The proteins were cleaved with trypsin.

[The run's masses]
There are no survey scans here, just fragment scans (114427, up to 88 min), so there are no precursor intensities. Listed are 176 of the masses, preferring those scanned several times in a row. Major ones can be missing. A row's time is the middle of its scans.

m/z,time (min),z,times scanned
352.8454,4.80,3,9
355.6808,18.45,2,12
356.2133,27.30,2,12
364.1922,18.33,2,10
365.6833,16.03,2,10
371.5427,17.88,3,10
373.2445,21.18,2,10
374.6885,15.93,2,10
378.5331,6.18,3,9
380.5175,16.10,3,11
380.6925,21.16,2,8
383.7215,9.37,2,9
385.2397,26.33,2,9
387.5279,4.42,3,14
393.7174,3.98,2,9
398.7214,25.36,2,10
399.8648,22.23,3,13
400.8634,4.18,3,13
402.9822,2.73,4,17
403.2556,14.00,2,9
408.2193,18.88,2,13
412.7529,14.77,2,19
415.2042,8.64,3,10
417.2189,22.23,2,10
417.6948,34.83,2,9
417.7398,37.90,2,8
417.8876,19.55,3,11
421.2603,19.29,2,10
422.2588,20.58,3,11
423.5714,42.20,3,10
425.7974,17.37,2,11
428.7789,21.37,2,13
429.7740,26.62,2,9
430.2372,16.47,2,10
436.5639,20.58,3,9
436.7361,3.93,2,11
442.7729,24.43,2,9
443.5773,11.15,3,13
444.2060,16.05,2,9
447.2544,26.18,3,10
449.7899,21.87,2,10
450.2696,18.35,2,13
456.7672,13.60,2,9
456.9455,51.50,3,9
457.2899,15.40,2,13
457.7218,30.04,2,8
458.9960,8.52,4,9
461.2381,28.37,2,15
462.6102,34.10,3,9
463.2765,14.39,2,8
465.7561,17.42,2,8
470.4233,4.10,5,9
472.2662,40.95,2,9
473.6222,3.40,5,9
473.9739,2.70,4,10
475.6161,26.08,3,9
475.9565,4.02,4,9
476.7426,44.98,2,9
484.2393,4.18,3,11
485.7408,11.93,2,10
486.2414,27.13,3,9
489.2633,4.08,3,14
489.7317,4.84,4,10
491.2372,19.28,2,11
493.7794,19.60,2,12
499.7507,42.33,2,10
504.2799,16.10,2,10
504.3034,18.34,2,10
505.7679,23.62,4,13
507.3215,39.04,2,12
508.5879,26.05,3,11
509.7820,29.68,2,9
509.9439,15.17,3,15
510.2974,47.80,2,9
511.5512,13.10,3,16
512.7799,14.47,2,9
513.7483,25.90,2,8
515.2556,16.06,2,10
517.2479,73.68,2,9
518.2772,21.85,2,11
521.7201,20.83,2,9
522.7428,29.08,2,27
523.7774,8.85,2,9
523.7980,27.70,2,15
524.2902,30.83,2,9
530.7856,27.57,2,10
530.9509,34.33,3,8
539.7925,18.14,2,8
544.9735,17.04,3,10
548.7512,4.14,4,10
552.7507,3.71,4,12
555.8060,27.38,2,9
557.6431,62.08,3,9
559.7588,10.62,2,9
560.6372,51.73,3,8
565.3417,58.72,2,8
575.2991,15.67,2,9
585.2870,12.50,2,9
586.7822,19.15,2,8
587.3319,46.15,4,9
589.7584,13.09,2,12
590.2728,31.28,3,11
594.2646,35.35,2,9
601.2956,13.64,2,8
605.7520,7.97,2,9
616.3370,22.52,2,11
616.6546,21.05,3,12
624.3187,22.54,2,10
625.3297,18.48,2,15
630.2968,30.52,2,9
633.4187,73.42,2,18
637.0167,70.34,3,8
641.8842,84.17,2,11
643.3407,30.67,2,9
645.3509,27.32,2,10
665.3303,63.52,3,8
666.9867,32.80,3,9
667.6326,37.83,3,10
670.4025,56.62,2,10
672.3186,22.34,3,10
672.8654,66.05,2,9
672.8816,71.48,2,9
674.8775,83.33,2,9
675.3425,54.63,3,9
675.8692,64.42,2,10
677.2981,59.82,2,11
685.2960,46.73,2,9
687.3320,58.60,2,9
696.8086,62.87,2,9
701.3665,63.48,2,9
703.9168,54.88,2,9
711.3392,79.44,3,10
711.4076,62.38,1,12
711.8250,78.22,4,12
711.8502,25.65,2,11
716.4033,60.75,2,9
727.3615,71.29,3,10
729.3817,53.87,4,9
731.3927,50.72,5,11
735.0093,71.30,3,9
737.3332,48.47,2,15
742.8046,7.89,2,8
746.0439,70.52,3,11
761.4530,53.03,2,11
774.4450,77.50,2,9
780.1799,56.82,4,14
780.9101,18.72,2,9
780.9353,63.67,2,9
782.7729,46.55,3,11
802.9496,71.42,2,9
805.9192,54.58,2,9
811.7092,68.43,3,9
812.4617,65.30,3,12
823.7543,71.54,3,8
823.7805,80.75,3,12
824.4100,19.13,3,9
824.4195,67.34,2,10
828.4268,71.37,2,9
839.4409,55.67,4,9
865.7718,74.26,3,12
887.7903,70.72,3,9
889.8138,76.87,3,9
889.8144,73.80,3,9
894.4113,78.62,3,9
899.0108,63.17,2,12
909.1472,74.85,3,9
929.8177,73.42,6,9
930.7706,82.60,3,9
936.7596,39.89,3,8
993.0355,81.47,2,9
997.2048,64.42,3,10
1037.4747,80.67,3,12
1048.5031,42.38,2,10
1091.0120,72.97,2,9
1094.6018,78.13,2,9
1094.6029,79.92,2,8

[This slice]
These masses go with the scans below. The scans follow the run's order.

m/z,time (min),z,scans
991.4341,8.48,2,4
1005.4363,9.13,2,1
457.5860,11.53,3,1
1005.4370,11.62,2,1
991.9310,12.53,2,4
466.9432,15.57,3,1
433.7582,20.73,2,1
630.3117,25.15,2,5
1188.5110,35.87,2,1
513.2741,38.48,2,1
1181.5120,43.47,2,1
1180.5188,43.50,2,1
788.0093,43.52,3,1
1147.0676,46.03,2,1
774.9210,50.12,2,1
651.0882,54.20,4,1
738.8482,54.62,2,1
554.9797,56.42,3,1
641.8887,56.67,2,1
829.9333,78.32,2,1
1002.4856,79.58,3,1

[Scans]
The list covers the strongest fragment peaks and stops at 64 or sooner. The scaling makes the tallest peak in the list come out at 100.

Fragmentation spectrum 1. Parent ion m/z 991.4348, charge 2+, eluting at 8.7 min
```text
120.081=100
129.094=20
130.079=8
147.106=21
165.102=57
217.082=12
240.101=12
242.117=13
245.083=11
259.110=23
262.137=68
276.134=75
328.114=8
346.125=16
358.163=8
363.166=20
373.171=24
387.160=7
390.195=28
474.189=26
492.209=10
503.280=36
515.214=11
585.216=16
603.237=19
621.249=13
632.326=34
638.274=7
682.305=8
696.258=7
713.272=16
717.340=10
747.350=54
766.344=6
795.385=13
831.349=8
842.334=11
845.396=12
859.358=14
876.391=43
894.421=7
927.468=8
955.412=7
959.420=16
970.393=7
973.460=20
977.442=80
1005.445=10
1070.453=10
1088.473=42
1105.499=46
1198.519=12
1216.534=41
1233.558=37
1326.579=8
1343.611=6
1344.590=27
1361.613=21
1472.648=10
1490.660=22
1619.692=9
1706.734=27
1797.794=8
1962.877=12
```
Peaks accounted for: y2 +DK at 262.137, y3 +Q at 390.195, y4 +L at 503.280, y5 +E at 632.326, y6 +D at 747.350, y7 +E at 876.391, y8 +T at 977.442, y9 +Q at 1105.499, y10 +Q at 1233.558, y11 +Q at 1361.613, y12 +E at 1490.660, y13 +E at 1619.692, y14 +S at 1706.734, b2 +FQ at 276.134, b3 +S at 363.166, b4 +E at 492.209, b5 +E at 621.249, y3-17 at 373.171, y8-18 at 959.420, y10-17 at 1216.534, y11-18 at 1343.611, y11-17 at 1344.590, y12-18 at 1472.648, b2-17 at 259.110, b5-18 at 603.237, b7-18 at 859.358, b9-18 at 1088.473, int. SE at 217.082, int. SEE-18 at 328.114, int. SEE at 346.125, int. DEL at 358.163, immonium F at 120.081
Possible peptides:
- FQSEEQQQTEDELQDK - very strong

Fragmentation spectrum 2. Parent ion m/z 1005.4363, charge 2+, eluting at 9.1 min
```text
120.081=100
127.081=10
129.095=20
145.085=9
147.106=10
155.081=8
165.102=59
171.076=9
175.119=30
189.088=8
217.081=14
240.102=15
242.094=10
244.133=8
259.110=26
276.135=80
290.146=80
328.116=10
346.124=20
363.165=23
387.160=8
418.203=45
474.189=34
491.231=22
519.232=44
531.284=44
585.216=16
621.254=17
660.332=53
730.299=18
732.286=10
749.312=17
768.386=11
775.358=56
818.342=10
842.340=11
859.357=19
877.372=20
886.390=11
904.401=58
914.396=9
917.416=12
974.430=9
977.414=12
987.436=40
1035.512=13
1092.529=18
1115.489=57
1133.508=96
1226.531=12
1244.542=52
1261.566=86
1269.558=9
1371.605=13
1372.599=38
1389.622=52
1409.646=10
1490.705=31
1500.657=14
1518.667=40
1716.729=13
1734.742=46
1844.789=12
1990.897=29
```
Peaks accounted for: none made
Possible peptides: unidentified

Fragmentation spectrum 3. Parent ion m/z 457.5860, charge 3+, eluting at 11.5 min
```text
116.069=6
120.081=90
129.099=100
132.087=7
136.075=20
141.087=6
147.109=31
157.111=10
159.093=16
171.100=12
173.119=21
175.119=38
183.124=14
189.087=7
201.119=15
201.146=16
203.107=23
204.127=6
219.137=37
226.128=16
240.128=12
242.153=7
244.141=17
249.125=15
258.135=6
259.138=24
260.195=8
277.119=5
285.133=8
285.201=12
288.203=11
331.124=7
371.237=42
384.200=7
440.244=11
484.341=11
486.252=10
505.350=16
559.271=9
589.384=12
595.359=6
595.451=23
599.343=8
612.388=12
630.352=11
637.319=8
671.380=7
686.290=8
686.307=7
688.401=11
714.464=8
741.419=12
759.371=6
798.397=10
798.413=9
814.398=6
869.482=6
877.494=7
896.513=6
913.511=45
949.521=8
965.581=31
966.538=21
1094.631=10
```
Peaks accounted for: y1 +R at 175.119, y3 +PV at 371.237, y5 +QL at 612.388, y6 +E at 741.419, y7 +Q at 869.482, y8 +P at 966.538, y9 +K at 1094.631, b2 +FE at 277.119, b3^2 +K at 203.107, b6 +PQE at 759.371, y5-17 at 595.359, y8-17 at 949.521, a2 at 249.125, immonium F at 120.081
Possible peptides:
- FEKPQEQLPVR - very strong

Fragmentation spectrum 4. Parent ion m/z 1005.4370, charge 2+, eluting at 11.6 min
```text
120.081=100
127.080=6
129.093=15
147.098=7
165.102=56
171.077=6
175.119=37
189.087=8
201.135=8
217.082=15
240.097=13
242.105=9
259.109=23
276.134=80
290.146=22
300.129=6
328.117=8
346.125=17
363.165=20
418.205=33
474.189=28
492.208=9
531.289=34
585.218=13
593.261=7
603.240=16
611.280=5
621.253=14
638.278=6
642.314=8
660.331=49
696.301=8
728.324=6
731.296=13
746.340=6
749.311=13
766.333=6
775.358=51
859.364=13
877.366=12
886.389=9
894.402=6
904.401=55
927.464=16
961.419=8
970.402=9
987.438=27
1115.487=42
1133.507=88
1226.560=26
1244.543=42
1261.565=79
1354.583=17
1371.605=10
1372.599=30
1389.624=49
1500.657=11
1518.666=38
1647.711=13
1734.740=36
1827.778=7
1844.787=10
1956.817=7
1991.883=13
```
Peaks accounted for: none made
Possible peptides: unidentified

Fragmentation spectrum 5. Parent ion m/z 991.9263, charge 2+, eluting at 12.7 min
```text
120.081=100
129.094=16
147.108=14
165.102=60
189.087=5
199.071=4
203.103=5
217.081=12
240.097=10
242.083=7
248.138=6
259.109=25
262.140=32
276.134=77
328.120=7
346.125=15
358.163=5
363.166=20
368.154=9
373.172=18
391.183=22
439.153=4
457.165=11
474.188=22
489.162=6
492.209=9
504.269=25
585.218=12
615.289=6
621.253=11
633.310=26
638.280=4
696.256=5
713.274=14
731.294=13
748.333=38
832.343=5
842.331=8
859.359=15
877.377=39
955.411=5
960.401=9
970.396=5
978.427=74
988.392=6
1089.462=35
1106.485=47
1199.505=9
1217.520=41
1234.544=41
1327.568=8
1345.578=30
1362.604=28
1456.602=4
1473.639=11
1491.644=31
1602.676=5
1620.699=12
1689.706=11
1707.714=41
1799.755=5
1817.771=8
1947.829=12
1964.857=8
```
Relative to scan 1, this peptide measures about 0.98 Da heavier. The peaks in common include that scan's b2, b3, b4, b5 and y2. Moved by the same mass: scan 1's y3 to 391.183, y4 to 504.269, y5 to 633.310, y6 to 748.333, y8 to 978.427.
Peaks accounted for: y2 +DK at 262.140, y3 +Q(+0.98) at 391.183, y4 +L at 504.269, y5 +E at 633.310, y6 +D at 748.333, y8 +TE at 978.427, y10 +QQ at 1234.544, y11 +Q at 1362.604, y12 +E at 1491.644, y13 +E at 1620.699, y14 +S at 1707.714, b2 +FQ at 276.134, b3 +S at 363.166, b4 +E at 492.209, b5 +E at 621.253, b7 +QQ at 877.377, b9 +QT at 1106.485, y3-18 at 373.172, y11-17 at 1345.578, y12-18 at 1473.639, y13-18 at 1602.676, y14-18 at 1689.706, y15-18 at 1817.771, b2-17 at 259.109, b6-18 at 731.294, b7-18 at 859.359, a2 at 248.138, int. SE-28 at 189.087, int. SE-18 at 199.071, int. SE at 217.081, int. SEE at 346.125, int. DEL at 358.163, immonium F at 120.081
Possible peptides:
- FQSEEQQQTEDELQ(+0.98)DK - very strong

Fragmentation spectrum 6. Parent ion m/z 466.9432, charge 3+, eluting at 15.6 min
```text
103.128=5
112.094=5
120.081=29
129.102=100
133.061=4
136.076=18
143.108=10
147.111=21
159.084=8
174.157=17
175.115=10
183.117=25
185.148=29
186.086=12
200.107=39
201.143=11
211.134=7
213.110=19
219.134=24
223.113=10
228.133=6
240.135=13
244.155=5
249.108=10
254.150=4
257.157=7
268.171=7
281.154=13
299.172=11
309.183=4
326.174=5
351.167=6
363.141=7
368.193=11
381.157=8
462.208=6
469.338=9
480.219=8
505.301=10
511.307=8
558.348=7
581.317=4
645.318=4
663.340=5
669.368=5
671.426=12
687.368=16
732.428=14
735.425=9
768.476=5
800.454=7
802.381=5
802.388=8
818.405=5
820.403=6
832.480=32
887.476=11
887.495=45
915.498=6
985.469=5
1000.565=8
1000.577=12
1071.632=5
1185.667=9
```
Peaks accounted for: y1 +K at 147.111, y6 at 671.426, y7 +E at 800.454, y8 +S at 887.495, y9 +I at 1000.577, y10 +A at 1071.632, y11 +N at 1185.667, y1-18 at 129.102
Possible peptides:
- VLNAISEARPSIK as its M+1 isotope - strong

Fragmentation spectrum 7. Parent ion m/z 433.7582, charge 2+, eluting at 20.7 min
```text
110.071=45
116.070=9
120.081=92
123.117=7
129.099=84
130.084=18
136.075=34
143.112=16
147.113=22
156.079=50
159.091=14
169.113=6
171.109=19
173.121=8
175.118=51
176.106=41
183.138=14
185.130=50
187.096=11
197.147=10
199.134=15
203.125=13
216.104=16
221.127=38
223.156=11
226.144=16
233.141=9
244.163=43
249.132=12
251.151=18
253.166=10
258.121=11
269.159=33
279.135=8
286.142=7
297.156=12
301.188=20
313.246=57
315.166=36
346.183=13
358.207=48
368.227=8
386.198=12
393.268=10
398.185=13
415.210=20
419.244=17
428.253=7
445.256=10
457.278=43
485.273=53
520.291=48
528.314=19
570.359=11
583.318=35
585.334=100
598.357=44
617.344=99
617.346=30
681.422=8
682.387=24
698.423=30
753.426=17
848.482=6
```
Peaks accounted for: y1 +H at 156.079, y2 +I at 269.159, y3 +V at 368.227, y5 +SQ at 583.318, y6 +V at 682.387, y7 +A at 753.426, b2 +LA at 185.130, b6 at 598.357, y2-18 at 251.151, a6 at 570.359, immonium H at 110.071
Possible peptides:
- LAVSQVIH - very strong

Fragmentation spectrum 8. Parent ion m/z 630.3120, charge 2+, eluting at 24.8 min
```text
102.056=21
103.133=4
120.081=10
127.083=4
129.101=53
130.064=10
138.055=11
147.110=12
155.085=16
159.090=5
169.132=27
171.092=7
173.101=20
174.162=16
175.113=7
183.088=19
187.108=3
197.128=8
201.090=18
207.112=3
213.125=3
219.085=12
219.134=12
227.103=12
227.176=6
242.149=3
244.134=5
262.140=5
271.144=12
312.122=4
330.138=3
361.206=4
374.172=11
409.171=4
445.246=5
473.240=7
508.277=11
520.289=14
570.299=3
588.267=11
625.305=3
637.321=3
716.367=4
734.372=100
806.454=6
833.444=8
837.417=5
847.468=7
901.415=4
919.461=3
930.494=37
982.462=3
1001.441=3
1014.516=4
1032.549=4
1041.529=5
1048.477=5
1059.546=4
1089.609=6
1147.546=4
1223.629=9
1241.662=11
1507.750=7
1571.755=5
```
Peaks accounted for: y2 +DK at 262.140, y3 +V at 361.206, y4 +F at 508.277, y5 +E at 637.321, y6 +P at 734.372, y7 +V at 833.444, y8 +P at 930.494, y9 +E at 1059.546, b2 +EA at 201.090, y1-18 at 129.101, y2-18 at 244.134, y6-18 at 716.367, y9-18 at 1041.529, b3-18 at 312.122, b4-18 at 409.171, a1 at 102.056, int. PEF at 374.172, int. VPEF at 473.240, int. PEFVD at 588.267, immonium F at 120.081
Possible peptides:
- EAEPVPEFVDK - very strong

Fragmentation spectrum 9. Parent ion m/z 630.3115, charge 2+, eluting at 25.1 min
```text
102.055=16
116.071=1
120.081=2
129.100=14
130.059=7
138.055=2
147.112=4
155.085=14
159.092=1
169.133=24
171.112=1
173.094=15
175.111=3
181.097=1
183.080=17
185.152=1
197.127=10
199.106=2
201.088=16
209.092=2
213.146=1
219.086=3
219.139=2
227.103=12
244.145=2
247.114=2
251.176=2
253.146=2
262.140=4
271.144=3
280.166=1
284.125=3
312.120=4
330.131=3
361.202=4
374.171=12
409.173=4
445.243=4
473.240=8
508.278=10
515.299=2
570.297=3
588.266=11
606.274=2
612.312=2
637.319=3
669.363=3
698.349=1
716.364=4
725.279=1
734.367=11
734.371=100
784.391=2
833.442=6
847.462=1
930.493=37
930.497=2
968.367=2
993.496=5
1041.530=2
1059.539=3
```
Same precursor as scan 8 and at about the same time. The peaks in common include scan 8's b2, y2, y4, y5, y6, y7, y8 and y9.
Peaks accounted for: y1 +K at 147.112, y2 +D at 262.140, y4 +FV at 508.278, y5 +E at 637.319, y6 +P at 734.371, y7 +V at 833.442, y8 +P at 930.493, y9 +E at 1059.539, b2 +EA at 201.088, b3 +E at 330.131, y6-18 at 716.364, y9-18 at 1041.530, b2-18 at 183.080, b3-18 at 312.120, b4-18 at 409.173, a1 at 102.055, a2 at 173.094, int. PV-28 at 169.133, int. PV at 197.127, int. EP-28 at 199.106, int. EP-18 at 209.092, int. EP at 227.103, int. PEF at 374.171, int. VPEF at 473.240, int. PVPEF at 570.297, int. PEFVD at 588.266, int. PVPEFV at 669.363, immonium F at 120.081
Possible peptides:
- EAEPVPEFVDK - very strong

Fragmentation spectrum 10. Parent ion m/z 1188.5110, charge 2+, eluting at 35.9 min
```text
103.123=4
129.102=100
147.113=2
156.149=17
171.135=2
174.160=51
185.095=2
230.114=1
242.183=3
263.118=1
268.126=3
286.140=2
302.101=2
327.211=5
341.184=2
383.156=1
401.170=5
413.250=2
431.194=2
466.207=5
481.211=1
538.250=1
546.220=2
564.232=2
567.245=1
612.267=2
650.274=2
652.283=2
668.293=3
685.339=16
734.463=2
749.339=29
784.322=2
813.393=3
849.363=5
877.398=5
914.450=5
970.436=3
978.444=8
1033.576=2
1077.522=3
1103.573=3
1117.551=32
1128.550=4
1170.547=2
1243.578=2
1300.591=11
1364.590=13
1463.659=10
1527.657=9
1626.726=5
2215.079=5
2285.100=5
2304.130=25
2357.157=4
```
Peaks accounted for: y4 at 466.207, y5 +W at 652.283, y6 +P at 749.339, y7 +Q at 877.398, y8 +T at 978.444, y9 +V at 1077.522, y12 +GDD at 1364.590, y13 +Y at 1527.657, b3 +VGE at 286.140, b4 +D at 401.170, b8 at 849.363, y6-64 at 685.339, y8-64 at 914.450, y10-64 at 1128.550, y11-64 at 1243.578, y12-64 at 1300.591, y13-64 at 1463.659, y14-64 at 1626.726, b3-18 at 268.126, b4-18 at 383.156, b6-18 at 567.245, b7-18 at 668.293, a2 at 129.102, int. TQ at 230.114, int. GED at 302.101, int. PSTYY at 612.267
Possible peptides:
- VGEDPSTYYGDDVTQPWGSM(+15.99)R - very strong

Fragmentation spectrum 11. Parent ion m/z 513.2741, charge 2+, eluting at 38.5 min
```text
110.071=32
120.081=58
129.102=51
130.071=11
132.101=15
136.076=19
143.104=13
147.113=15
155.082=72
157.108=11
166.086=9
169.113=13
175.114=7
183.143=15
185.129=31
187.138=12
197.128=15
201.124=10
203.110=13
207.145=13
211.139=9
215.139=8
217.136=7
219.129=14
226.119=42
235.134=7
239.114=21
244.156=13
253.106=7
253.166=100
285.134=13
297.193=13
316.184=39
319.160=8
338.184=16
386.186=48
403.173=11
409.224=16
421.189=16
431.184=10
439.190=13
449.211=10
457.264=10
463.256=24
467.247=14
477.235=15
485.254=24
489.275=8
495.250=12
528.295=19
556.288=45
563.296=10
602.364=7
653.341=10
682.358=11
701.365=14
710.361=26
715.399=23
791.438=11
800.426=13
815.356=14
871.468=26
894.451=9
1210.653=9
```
Peaks accounted for: y1 +L at 132.101, y3 +PS at 316.184, y4 +F at 463.256, y6 +TH at 701.365, y7 +V at 800.426, y8 +A at 871.468, b2 +GP at 155.082, b3 +A at 226.119, b6 +VTH at 563.296, b7 +F at 710.361, b9 +PS at 894.451, y2-18 at 201.124, int. VTH at 338.184, int. THF at 386.186, int. VTHF at 485.254, int. PAVTHF at 653.341, immonium H at 110.071, immonium F at 120.081
Possible peptides:
- GPAVTHFPSL - very strong

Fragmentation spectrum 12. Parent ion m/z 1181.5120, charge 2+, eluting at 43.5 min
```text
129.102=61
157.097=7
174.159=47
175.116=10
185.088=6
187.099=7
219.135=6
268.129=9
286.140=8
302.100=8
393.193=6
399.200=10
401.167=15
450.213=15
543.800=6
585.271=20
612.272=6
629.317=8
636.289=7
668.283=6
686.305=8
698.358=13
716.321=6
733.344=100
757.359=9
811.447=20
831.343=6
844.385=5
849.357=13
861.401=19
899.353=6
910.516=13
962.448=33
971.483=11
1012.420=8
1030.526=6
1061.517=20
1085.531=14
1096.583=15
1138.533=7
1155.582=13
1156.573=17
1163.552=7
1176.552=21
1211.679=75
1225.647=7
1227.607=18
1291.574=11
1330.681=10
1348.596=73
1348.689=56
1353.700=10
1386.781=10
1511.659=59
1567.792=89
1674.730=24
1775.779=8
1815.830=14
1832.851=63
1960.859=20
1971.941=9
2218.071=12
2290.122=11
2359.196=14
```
Peaks accounted for: y1 +R at 175.116, y3 +SM at 393.193, y4 +G at 450.213, y5 +W at 636.289, y6 +P at 733.344, y7 +Q at 861.401, y8 +T at 962.448, y9 +V at 1061.517, y10 +D at 1176.552, y11 +D at 1291.574, y12 +G at 1348.596, y13 +Y at 1511.659, y14 +Y at 1674.730, y15 +T at 1775.779, b2 +VG at 157.097, b3 +E at 286.140, b4 +D at 401.167, b7 +PST at 686.305, b8 +Y at 849.357, b9 +Y at 1012.420, y6-17 at 716.321, y7-17 at 844.385, b3-18 at 268.129, b7-18 at 668.283, b8-18 at 831.343, a2 at 129.102, int. GED at 302.100
Possible peptides:
- VGEDPSTYYGDDVTQPWGSMR as its M+2 isotope - very strong

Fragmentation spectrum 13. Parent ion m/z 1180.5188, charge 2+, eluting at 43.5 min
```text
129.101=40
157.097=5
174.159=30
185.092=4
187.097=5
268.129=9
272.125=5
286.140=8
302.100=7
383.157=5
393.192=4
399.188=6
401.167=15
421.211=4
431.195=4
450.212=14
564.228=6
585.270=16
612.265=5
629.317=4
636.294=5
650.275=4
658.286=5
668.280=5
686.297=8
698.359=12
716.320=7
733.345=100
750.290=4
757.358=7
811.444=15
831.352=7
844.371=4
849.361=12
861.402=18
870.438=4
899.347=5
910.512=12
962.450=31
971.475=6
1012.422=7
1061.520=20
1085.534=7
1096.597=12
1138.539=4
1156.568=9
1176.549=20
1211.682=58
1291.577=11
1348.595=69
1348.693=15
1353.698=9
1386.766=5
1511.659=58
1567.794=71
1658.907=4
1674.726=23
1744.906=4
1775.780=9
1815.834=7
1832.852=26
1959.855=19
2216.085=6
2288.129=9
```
Compared with scan 10, this peptide measures about 15.98 Da lighter. Shared peaks include scan 10's b3, b4 and b8. Shifted by that mass: scan 10's y4 to 450.212, y5 to 636.294, y6 to 733.345, y7 to 861.402, y8 to 962.450.
Peaks accounted for: y3 +SMR at 393.192, y4 +G at 450.212, y5 +W at 636.294, y6 +P at 733.345, y7 +Q at 861.402, y8 +T at 962.450, y9 +V at 1061.520, y10 +D at 1176.549, y11 +D at 1291.577, y12 +G at 1348.595, y13 +Y at 1511.659, y14 +Y at 1674.726, y15 +T at 1775.780, y17 +PS at 1959.855, b2 +VG at 157.097, b3 +E at 286.140, b4 +D at 401.167, b7 +PST at 686.297, b8 +Y at 849.361, b9 +Y at 1012.422, y6-17 at 716.320, y7-17 at 844.371, b3-18 at 268.129, b4-18 at 383.157, b7-18 at 668.280, b8-18 at 831.352, a2 at 129.101, int. PS at 185.092, int. GED at 302.100, int. PSTYY at 612.265
Possible peptides:
- VGEDPSTYYGDDVTQPWGSMR - strong

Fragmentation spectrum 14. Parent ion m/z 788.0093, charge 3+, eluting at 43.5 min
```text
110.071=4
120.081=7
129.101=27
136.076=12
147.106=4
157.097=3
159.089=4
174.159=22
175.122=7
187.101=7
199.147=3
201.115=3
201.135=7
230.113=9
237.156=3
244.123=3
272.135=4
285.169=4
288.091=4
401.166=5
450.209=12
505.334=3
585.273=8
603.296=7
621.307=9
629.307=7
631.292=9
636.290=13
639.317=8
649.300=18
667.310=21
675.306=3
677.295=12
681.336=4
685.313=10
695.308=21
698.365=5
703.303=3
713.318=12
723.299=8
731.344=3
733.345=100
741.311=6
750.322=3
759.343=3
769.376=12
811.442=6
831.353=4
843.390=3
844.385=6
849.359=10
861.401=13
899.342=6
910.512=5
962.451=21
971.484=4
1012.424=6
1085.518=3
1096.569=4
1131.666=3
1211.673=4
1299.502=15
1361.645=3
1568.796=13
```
Peaks accounted for: y4 at 450.209, y5 +W at 636.290, y6 +P at 733.345, y7 +Q at 861.401, y8 +T at 962.451, b2 +VG at 157.097, b4 +ED at 401.166, b8 at 849.359, b9 +Y at 1012.424, b12 +GDD at 1299.502, y7-18 at 843.390, b8-18 at 831.353, a2 at 129.101, int. TQ at 230.113, immonium Y at 136.076
Possible peptides:
- VGEDPSTYYGDDVTQPWGSMR as its M+2 isotope - very strong

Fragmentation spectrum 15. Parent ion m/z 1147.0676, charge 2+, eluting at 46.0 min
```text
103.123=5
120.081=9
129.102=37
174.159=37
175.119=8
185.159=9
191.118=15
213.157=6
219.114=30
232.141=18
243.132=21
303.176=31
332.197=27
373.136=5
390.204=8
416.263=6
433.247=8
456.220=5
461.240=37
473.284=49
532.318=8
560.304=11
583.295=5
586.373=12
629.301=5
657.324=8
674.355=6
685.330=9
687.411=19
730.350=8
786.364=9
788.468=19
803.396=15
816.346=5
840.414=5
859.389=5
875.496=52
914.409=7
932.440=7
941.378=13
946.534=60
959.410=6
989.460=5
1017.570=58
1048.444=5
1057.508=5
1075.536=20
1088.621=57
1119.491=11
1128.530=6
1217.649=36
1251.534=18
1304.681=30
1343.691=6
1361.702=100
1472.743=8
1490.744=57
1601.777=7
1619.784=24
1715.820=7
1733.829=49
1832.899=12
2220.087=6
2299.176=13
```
Peaks accounted for: y1 +R at 175.119, y2 +G at 232.141, y3 +A at 303.176, y4 +I at 416.263, y5 +G at 473.284, y6 +I at 586.373, y7 +T at 687.411, y8 +T at 788.468, y9 +S at 875.496, y10 +A at 946.534, y11 +A at 1017.570, y13 +EA at 1217.649, y14 +S at 1304.681, y15 +G at 1361.702, y16 +E at 1490.744, y17 +E at 1619.784, y18 +N at 1733.829, y19 +V at 1832.899, b2 +AF at 219.114, b3 +L at 332.197, b4 +E at 461.240, b5 +V at 560.304, b6 +N at 674.355, b7 +E at 803.396, b8 +E at 932.440, b9 +G at 989.460, y15-18 at 1343.691, y16-18 at 1472.743, y17-18 at 1601.777, y18-18 at 1715.820, b6-17 at 657.324, b7-17 at 786.364, a2 at 191.118, a4 at 433.247, a5 at 532.318, int. LE at 243.132, int. NEE at 373.136, int. FLE at 390.204, immonium F at 120.081
Possible peptides:
- AFLEVNEEGSEAAASTTIGIAGR - very strong

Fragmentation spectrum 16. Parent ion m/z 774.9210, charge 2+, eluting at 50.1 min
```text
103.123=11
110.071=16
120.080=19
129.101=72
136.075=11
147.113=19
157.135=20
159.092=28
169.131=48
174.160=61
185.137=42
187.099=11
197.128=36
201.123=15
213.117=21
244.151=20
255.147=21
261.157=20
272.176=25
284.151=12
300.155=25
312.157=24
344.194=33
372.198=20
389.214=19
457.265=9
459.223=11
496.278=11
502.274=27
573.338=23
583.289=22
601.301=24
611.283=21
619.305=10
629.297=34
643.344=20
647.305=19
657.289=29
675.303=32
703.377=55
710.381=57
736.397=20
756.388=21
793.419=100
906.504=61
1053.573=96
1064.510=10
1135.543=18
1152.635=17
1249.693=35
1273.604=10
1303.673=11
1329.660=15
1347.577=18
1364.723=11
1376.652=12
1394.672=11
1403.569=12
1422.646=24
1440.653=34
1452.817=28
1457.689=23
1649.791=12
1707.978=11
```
Peaks accounted for: y1 +K at 147.113, y2 +N at 261.157, y3 +Q at 389.214, y5 +AI at 573.338, y6 +Y at 736.397, y7 +G at 793.419, y8 +I at 906.504, y9 +F at 1053.573, y10 +V at 1152.635, y11 +P at 1249.693, y12 +D at 1364.723, b3 +IAD at 300.155, b5 +PV at 496.278, b6 +F at 643.344, y1-18 at 129.101, a2 at 157.135, int. DPV at 312.157, int. PVF at 344.194, int. DPVF at 459.223, immonium F at 120.080, immonium Y at 136.075
Possible peptides:
- IADPVFIGYAIQNK - very strong

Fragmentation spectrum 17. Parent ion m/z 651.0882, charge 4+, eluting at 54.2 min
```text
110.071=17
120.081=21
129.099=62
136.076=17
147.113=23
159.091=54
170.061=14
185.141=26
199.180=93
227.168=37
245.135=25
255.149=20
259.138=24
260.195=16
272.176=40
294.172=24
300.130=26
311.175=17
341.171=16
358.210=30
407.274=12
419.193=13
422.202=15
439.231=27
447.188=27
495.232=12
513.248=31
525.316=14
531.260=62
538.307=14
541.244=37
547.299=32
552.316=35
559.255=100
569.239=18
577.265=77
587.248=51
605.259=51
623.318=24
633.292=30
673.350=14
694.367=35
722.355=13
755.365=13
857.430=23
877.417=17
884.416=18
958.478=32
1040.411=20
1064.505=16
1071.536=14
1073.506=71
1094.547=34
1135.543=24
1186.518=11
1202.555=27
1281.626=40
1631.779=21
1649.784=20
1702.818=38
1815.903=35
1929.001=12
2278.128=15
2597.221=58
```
Peaks accounted for: y1 +K at 147.113, y4 +LHQ at 525.316, y6 +DN(+0.98) at 755.365, y7 +E at 884.416, y9 +PI at 1094.547, y14 at 1631.779, y15 +A at 1702.818, y16 +L at 1815.903, y17 +I at 1929.001, y20 +SDF at 2278.128, b6 at 673.350, y5-17 at 623.318, a2 at 199.180, int. PSDF at 447.188, immonium H at 110.071, immonium F at 120.081
Possible peptides:
- LIPSDFILAAQSHNPIEDN(+0.98)LHQK - strong

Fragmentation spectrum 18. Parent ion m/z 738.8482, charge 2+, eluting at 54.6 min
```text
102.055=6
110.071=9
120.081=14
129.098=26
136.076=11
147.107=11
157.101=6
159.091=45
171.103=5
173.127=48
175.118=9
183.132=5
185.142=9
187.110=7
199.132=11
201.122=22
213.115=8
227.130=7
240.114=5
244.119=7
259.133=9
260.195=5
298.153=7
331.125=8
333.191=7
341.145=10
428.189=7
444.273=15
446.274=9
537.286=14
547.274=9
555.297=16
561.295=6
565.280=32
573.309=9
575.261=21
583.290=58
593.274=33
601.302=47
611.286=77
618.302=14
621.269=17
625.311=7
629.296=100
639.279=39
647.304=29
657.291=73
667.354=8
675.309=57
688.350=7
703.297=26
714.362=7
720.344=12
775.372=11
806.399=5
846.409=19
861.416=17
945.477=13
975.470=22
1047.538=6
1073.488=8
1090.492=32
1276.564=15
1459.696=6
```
Peaks accounted for: y1 +R at 175.118, y3 +SA at 333.191, y4 +L at 446.274, y5 +D at 561.295, y7 +WN at 861.416, y8 +N at 975.470, y9 +D at 1090.492, y10 +W at 1276.564, b2 +SL at 201.122, a2 at 173.127, immonium W at 159.091
Possible peptides:
- SLWDNWNDLSAR - very strong

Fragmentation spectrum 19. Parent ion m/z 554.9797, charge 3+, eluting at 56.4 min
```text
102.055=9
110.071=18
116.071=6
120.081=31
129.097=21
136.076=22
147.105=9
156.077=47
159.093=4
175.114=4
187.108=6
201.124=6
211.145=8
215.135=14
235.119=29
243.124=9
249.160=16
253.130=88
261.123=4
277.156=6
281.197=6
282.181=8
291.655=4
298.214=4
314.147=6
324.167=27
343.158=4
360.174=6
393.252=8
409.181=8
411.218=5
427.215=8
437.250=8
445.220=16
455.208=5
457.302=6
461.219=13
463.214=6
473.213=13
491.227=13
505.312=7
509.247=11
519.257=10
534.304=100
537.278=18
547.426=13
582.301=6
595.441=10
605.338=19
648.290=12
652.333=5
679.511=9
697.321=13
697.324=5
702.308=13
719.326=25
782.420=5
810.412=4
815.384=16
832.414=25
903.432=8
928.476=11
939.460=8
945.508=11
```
Peaks accounted for: y1 +H at 156.077, y2 +P at 253.130, y3 +A at 324.167, y4 +I at 437.250, y5 +P at 534.304, y6 +A at 605.338, b2 +YI at 277.156, b5 +ENQ at 648.290, b6 +A at 719.326, b7 +L at 832.414, b8 +L at 945.508, y2-18 at 235.119, b6-17 at 702.308, b7-17 at 815.384, b8-17 at 928.476, a2 at 249.160, int. PI at 211.145, int. LAP at 282.181, int. ALL at 298.214, int. NQA at 314.147, immonium E at 102.055, immonium H at 110.071, immonium Y at 136.076
Possible peptides:
- YIENQALLLAPIAPH - very strong

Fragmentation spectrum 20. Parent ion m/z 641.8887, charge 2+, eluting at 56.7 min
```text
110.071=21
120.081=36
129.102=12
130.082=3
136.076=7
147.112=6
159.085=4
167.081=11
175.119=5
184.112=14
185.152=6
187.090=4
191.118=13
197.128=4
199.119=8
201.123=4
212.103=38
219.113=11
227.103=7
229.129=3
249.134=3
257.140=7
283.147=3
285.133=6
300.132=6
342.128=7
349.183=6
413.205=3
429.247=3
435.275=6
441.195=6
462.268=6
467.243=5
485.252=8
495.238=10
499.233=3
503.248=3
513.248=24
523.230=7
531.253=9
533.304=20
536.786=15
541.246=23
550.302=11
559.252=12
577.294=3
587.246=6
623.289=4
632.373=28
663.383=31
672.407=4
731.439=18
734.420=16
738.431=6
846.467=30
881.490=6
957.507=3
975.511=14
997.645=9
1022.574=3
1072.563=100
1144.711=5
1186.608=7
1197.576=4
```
Peaks accounted for: y1 +K at 147.112, y10 at 997.645, y11 +F at 1144.711, b2 +HF at 285.133, b7 at 738.431, b10 +VNA at 1022.574, y1-18 at 129.102, a2 at 257.140, precursor-18^2 at 632.373, immonium H at 110.071, immonium F at 120.081
Possible peptides:
- HFGLGLLVNALK as its M+1 isotope - weak

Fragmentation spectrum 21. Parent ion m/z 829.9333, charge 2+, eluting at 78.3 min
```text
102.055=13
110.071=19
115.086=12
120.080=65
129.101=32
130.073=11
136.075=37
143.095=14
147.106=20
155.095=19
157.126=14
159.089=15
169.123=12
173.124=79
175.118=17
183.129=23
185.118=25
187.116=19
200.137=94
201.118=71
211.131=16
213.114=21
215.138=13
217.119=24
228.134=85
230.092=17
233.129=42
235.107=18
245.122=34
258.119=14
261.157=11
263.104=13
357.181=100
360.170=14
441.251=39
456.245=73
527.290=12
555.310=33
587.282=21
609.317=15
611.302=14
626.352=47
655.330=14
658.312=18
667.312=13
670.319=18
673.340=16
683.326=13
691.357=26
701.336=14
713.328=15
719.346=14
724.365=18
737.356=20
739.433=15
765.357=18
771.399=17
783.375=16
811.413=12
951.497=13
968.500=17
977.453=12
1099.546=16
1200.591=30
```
Peaks accounted for: y6 at 691.357, b2 +NI at 228.134, b3 +E at 357.181, b4 +V at 456.245, b5 +V at 555.310, b6 +A at 626.352, b7 +I at 739.433, b9 +ND at 968.500, b6-17 at 609.317, a2 at 200.137, immonium E at 102.055, immonium F at 120.080
Possible peptides:
- NIEVVAINDPFITVD - very strong

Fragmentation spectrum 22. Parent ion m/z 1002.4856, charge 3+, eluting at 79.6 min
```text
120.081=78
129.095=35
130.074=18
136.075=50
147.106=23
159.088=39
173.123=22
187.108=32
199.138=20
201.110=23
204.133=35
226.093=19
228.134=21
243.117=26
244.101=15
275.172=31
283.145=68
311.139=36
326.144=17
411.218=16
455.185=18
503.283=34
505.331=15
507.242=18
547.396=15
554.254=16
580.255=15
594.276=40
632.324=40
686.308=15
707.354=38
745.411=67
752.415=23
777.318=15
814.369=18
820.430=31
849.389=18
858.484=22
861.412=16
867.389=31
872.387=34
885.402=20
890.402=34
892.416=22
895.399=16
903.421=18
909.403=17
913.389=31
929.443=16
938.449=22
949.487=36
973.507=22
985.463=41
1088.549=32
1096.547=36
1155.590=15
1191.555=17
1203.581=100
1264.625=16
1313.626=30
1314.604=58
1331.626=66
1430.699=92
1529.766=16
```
Peaks accounted for: y2 +GK at 204.133, y3 +A at 275.172, y5 +DL at 503.283, y6 +E at 632.324, y7 +L at 745.411, y8 +I at 858.484, y9 +D at 973.507, y10 +D at 1088.549, y11 +D at 1203.581, y12 +Q at 1331.626, y13 +V at 1430.699, y14 +V at 1529.766, b2 +FY at 311.139, b6 at 777.318, b7 +L at 890.402, y2-17 at 187.108, y12-18 at 1313.626, y12-17 at 1314.604, y13-17^2 at 707.354, b7-18 at 872.387, b8-18 at 985.463, a2 at 283.145, int. VQ at 228.134, immonium F at 120.081, immonium Y at 136.075
Possible peptides:
- FYTSYDLIENQTVVQDDDILEDLAGK as its M+1 isotope - strong

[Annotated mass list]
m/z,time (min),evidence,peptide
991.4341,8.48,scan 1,FQSEEQQQTEDELQDK
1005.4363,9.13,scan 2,no label
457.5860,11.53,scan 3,FEKPQEQLPVR
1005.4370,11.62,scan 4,no label
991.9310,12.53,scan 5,FQSEEQQQTEDELQ(+0.98)DK
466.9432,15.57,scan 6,VLNAISEARPSIK as its M+1 isotope
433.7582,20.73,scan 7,LAVSQVIH
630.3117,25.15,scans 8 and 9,EAEPVPEFVDK
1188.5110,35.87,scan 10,VGEDPSTYYGDDVTQPWGSM(+15.99)R
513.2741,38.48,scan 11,GPAVTHFPSL
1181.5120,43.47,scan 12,VGEDPSTYYGDDVTQPWGSMR as its M+2 isotope
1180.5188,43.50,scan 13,VGEDPSTYYGDDVTQPWGSMR
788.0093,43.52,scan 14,VGEDPSTYYGDDVTQPWGSMR as its M+2 isotope
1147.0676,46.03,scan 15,AFLEVNEEGSEAAASTTIGIAGR
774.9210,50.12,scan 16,IADPVFIGYAIQNK
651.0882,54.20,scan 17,LIPSDFILAAQSHNPIEDN(+0.98)LHQK
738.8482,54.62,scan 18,SLWDNWNDLSAR
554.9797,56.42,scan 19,YIENQALLLAPIAPH
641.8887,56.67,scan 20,HFGLGLLVNALK as its M+1 isotope (uncertain)
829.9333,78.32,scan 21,NIEVVAINDPFITVD
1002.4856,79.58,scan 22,FYTSYDLIENQTVVQDDDILEDLAGK as its M+1 isotope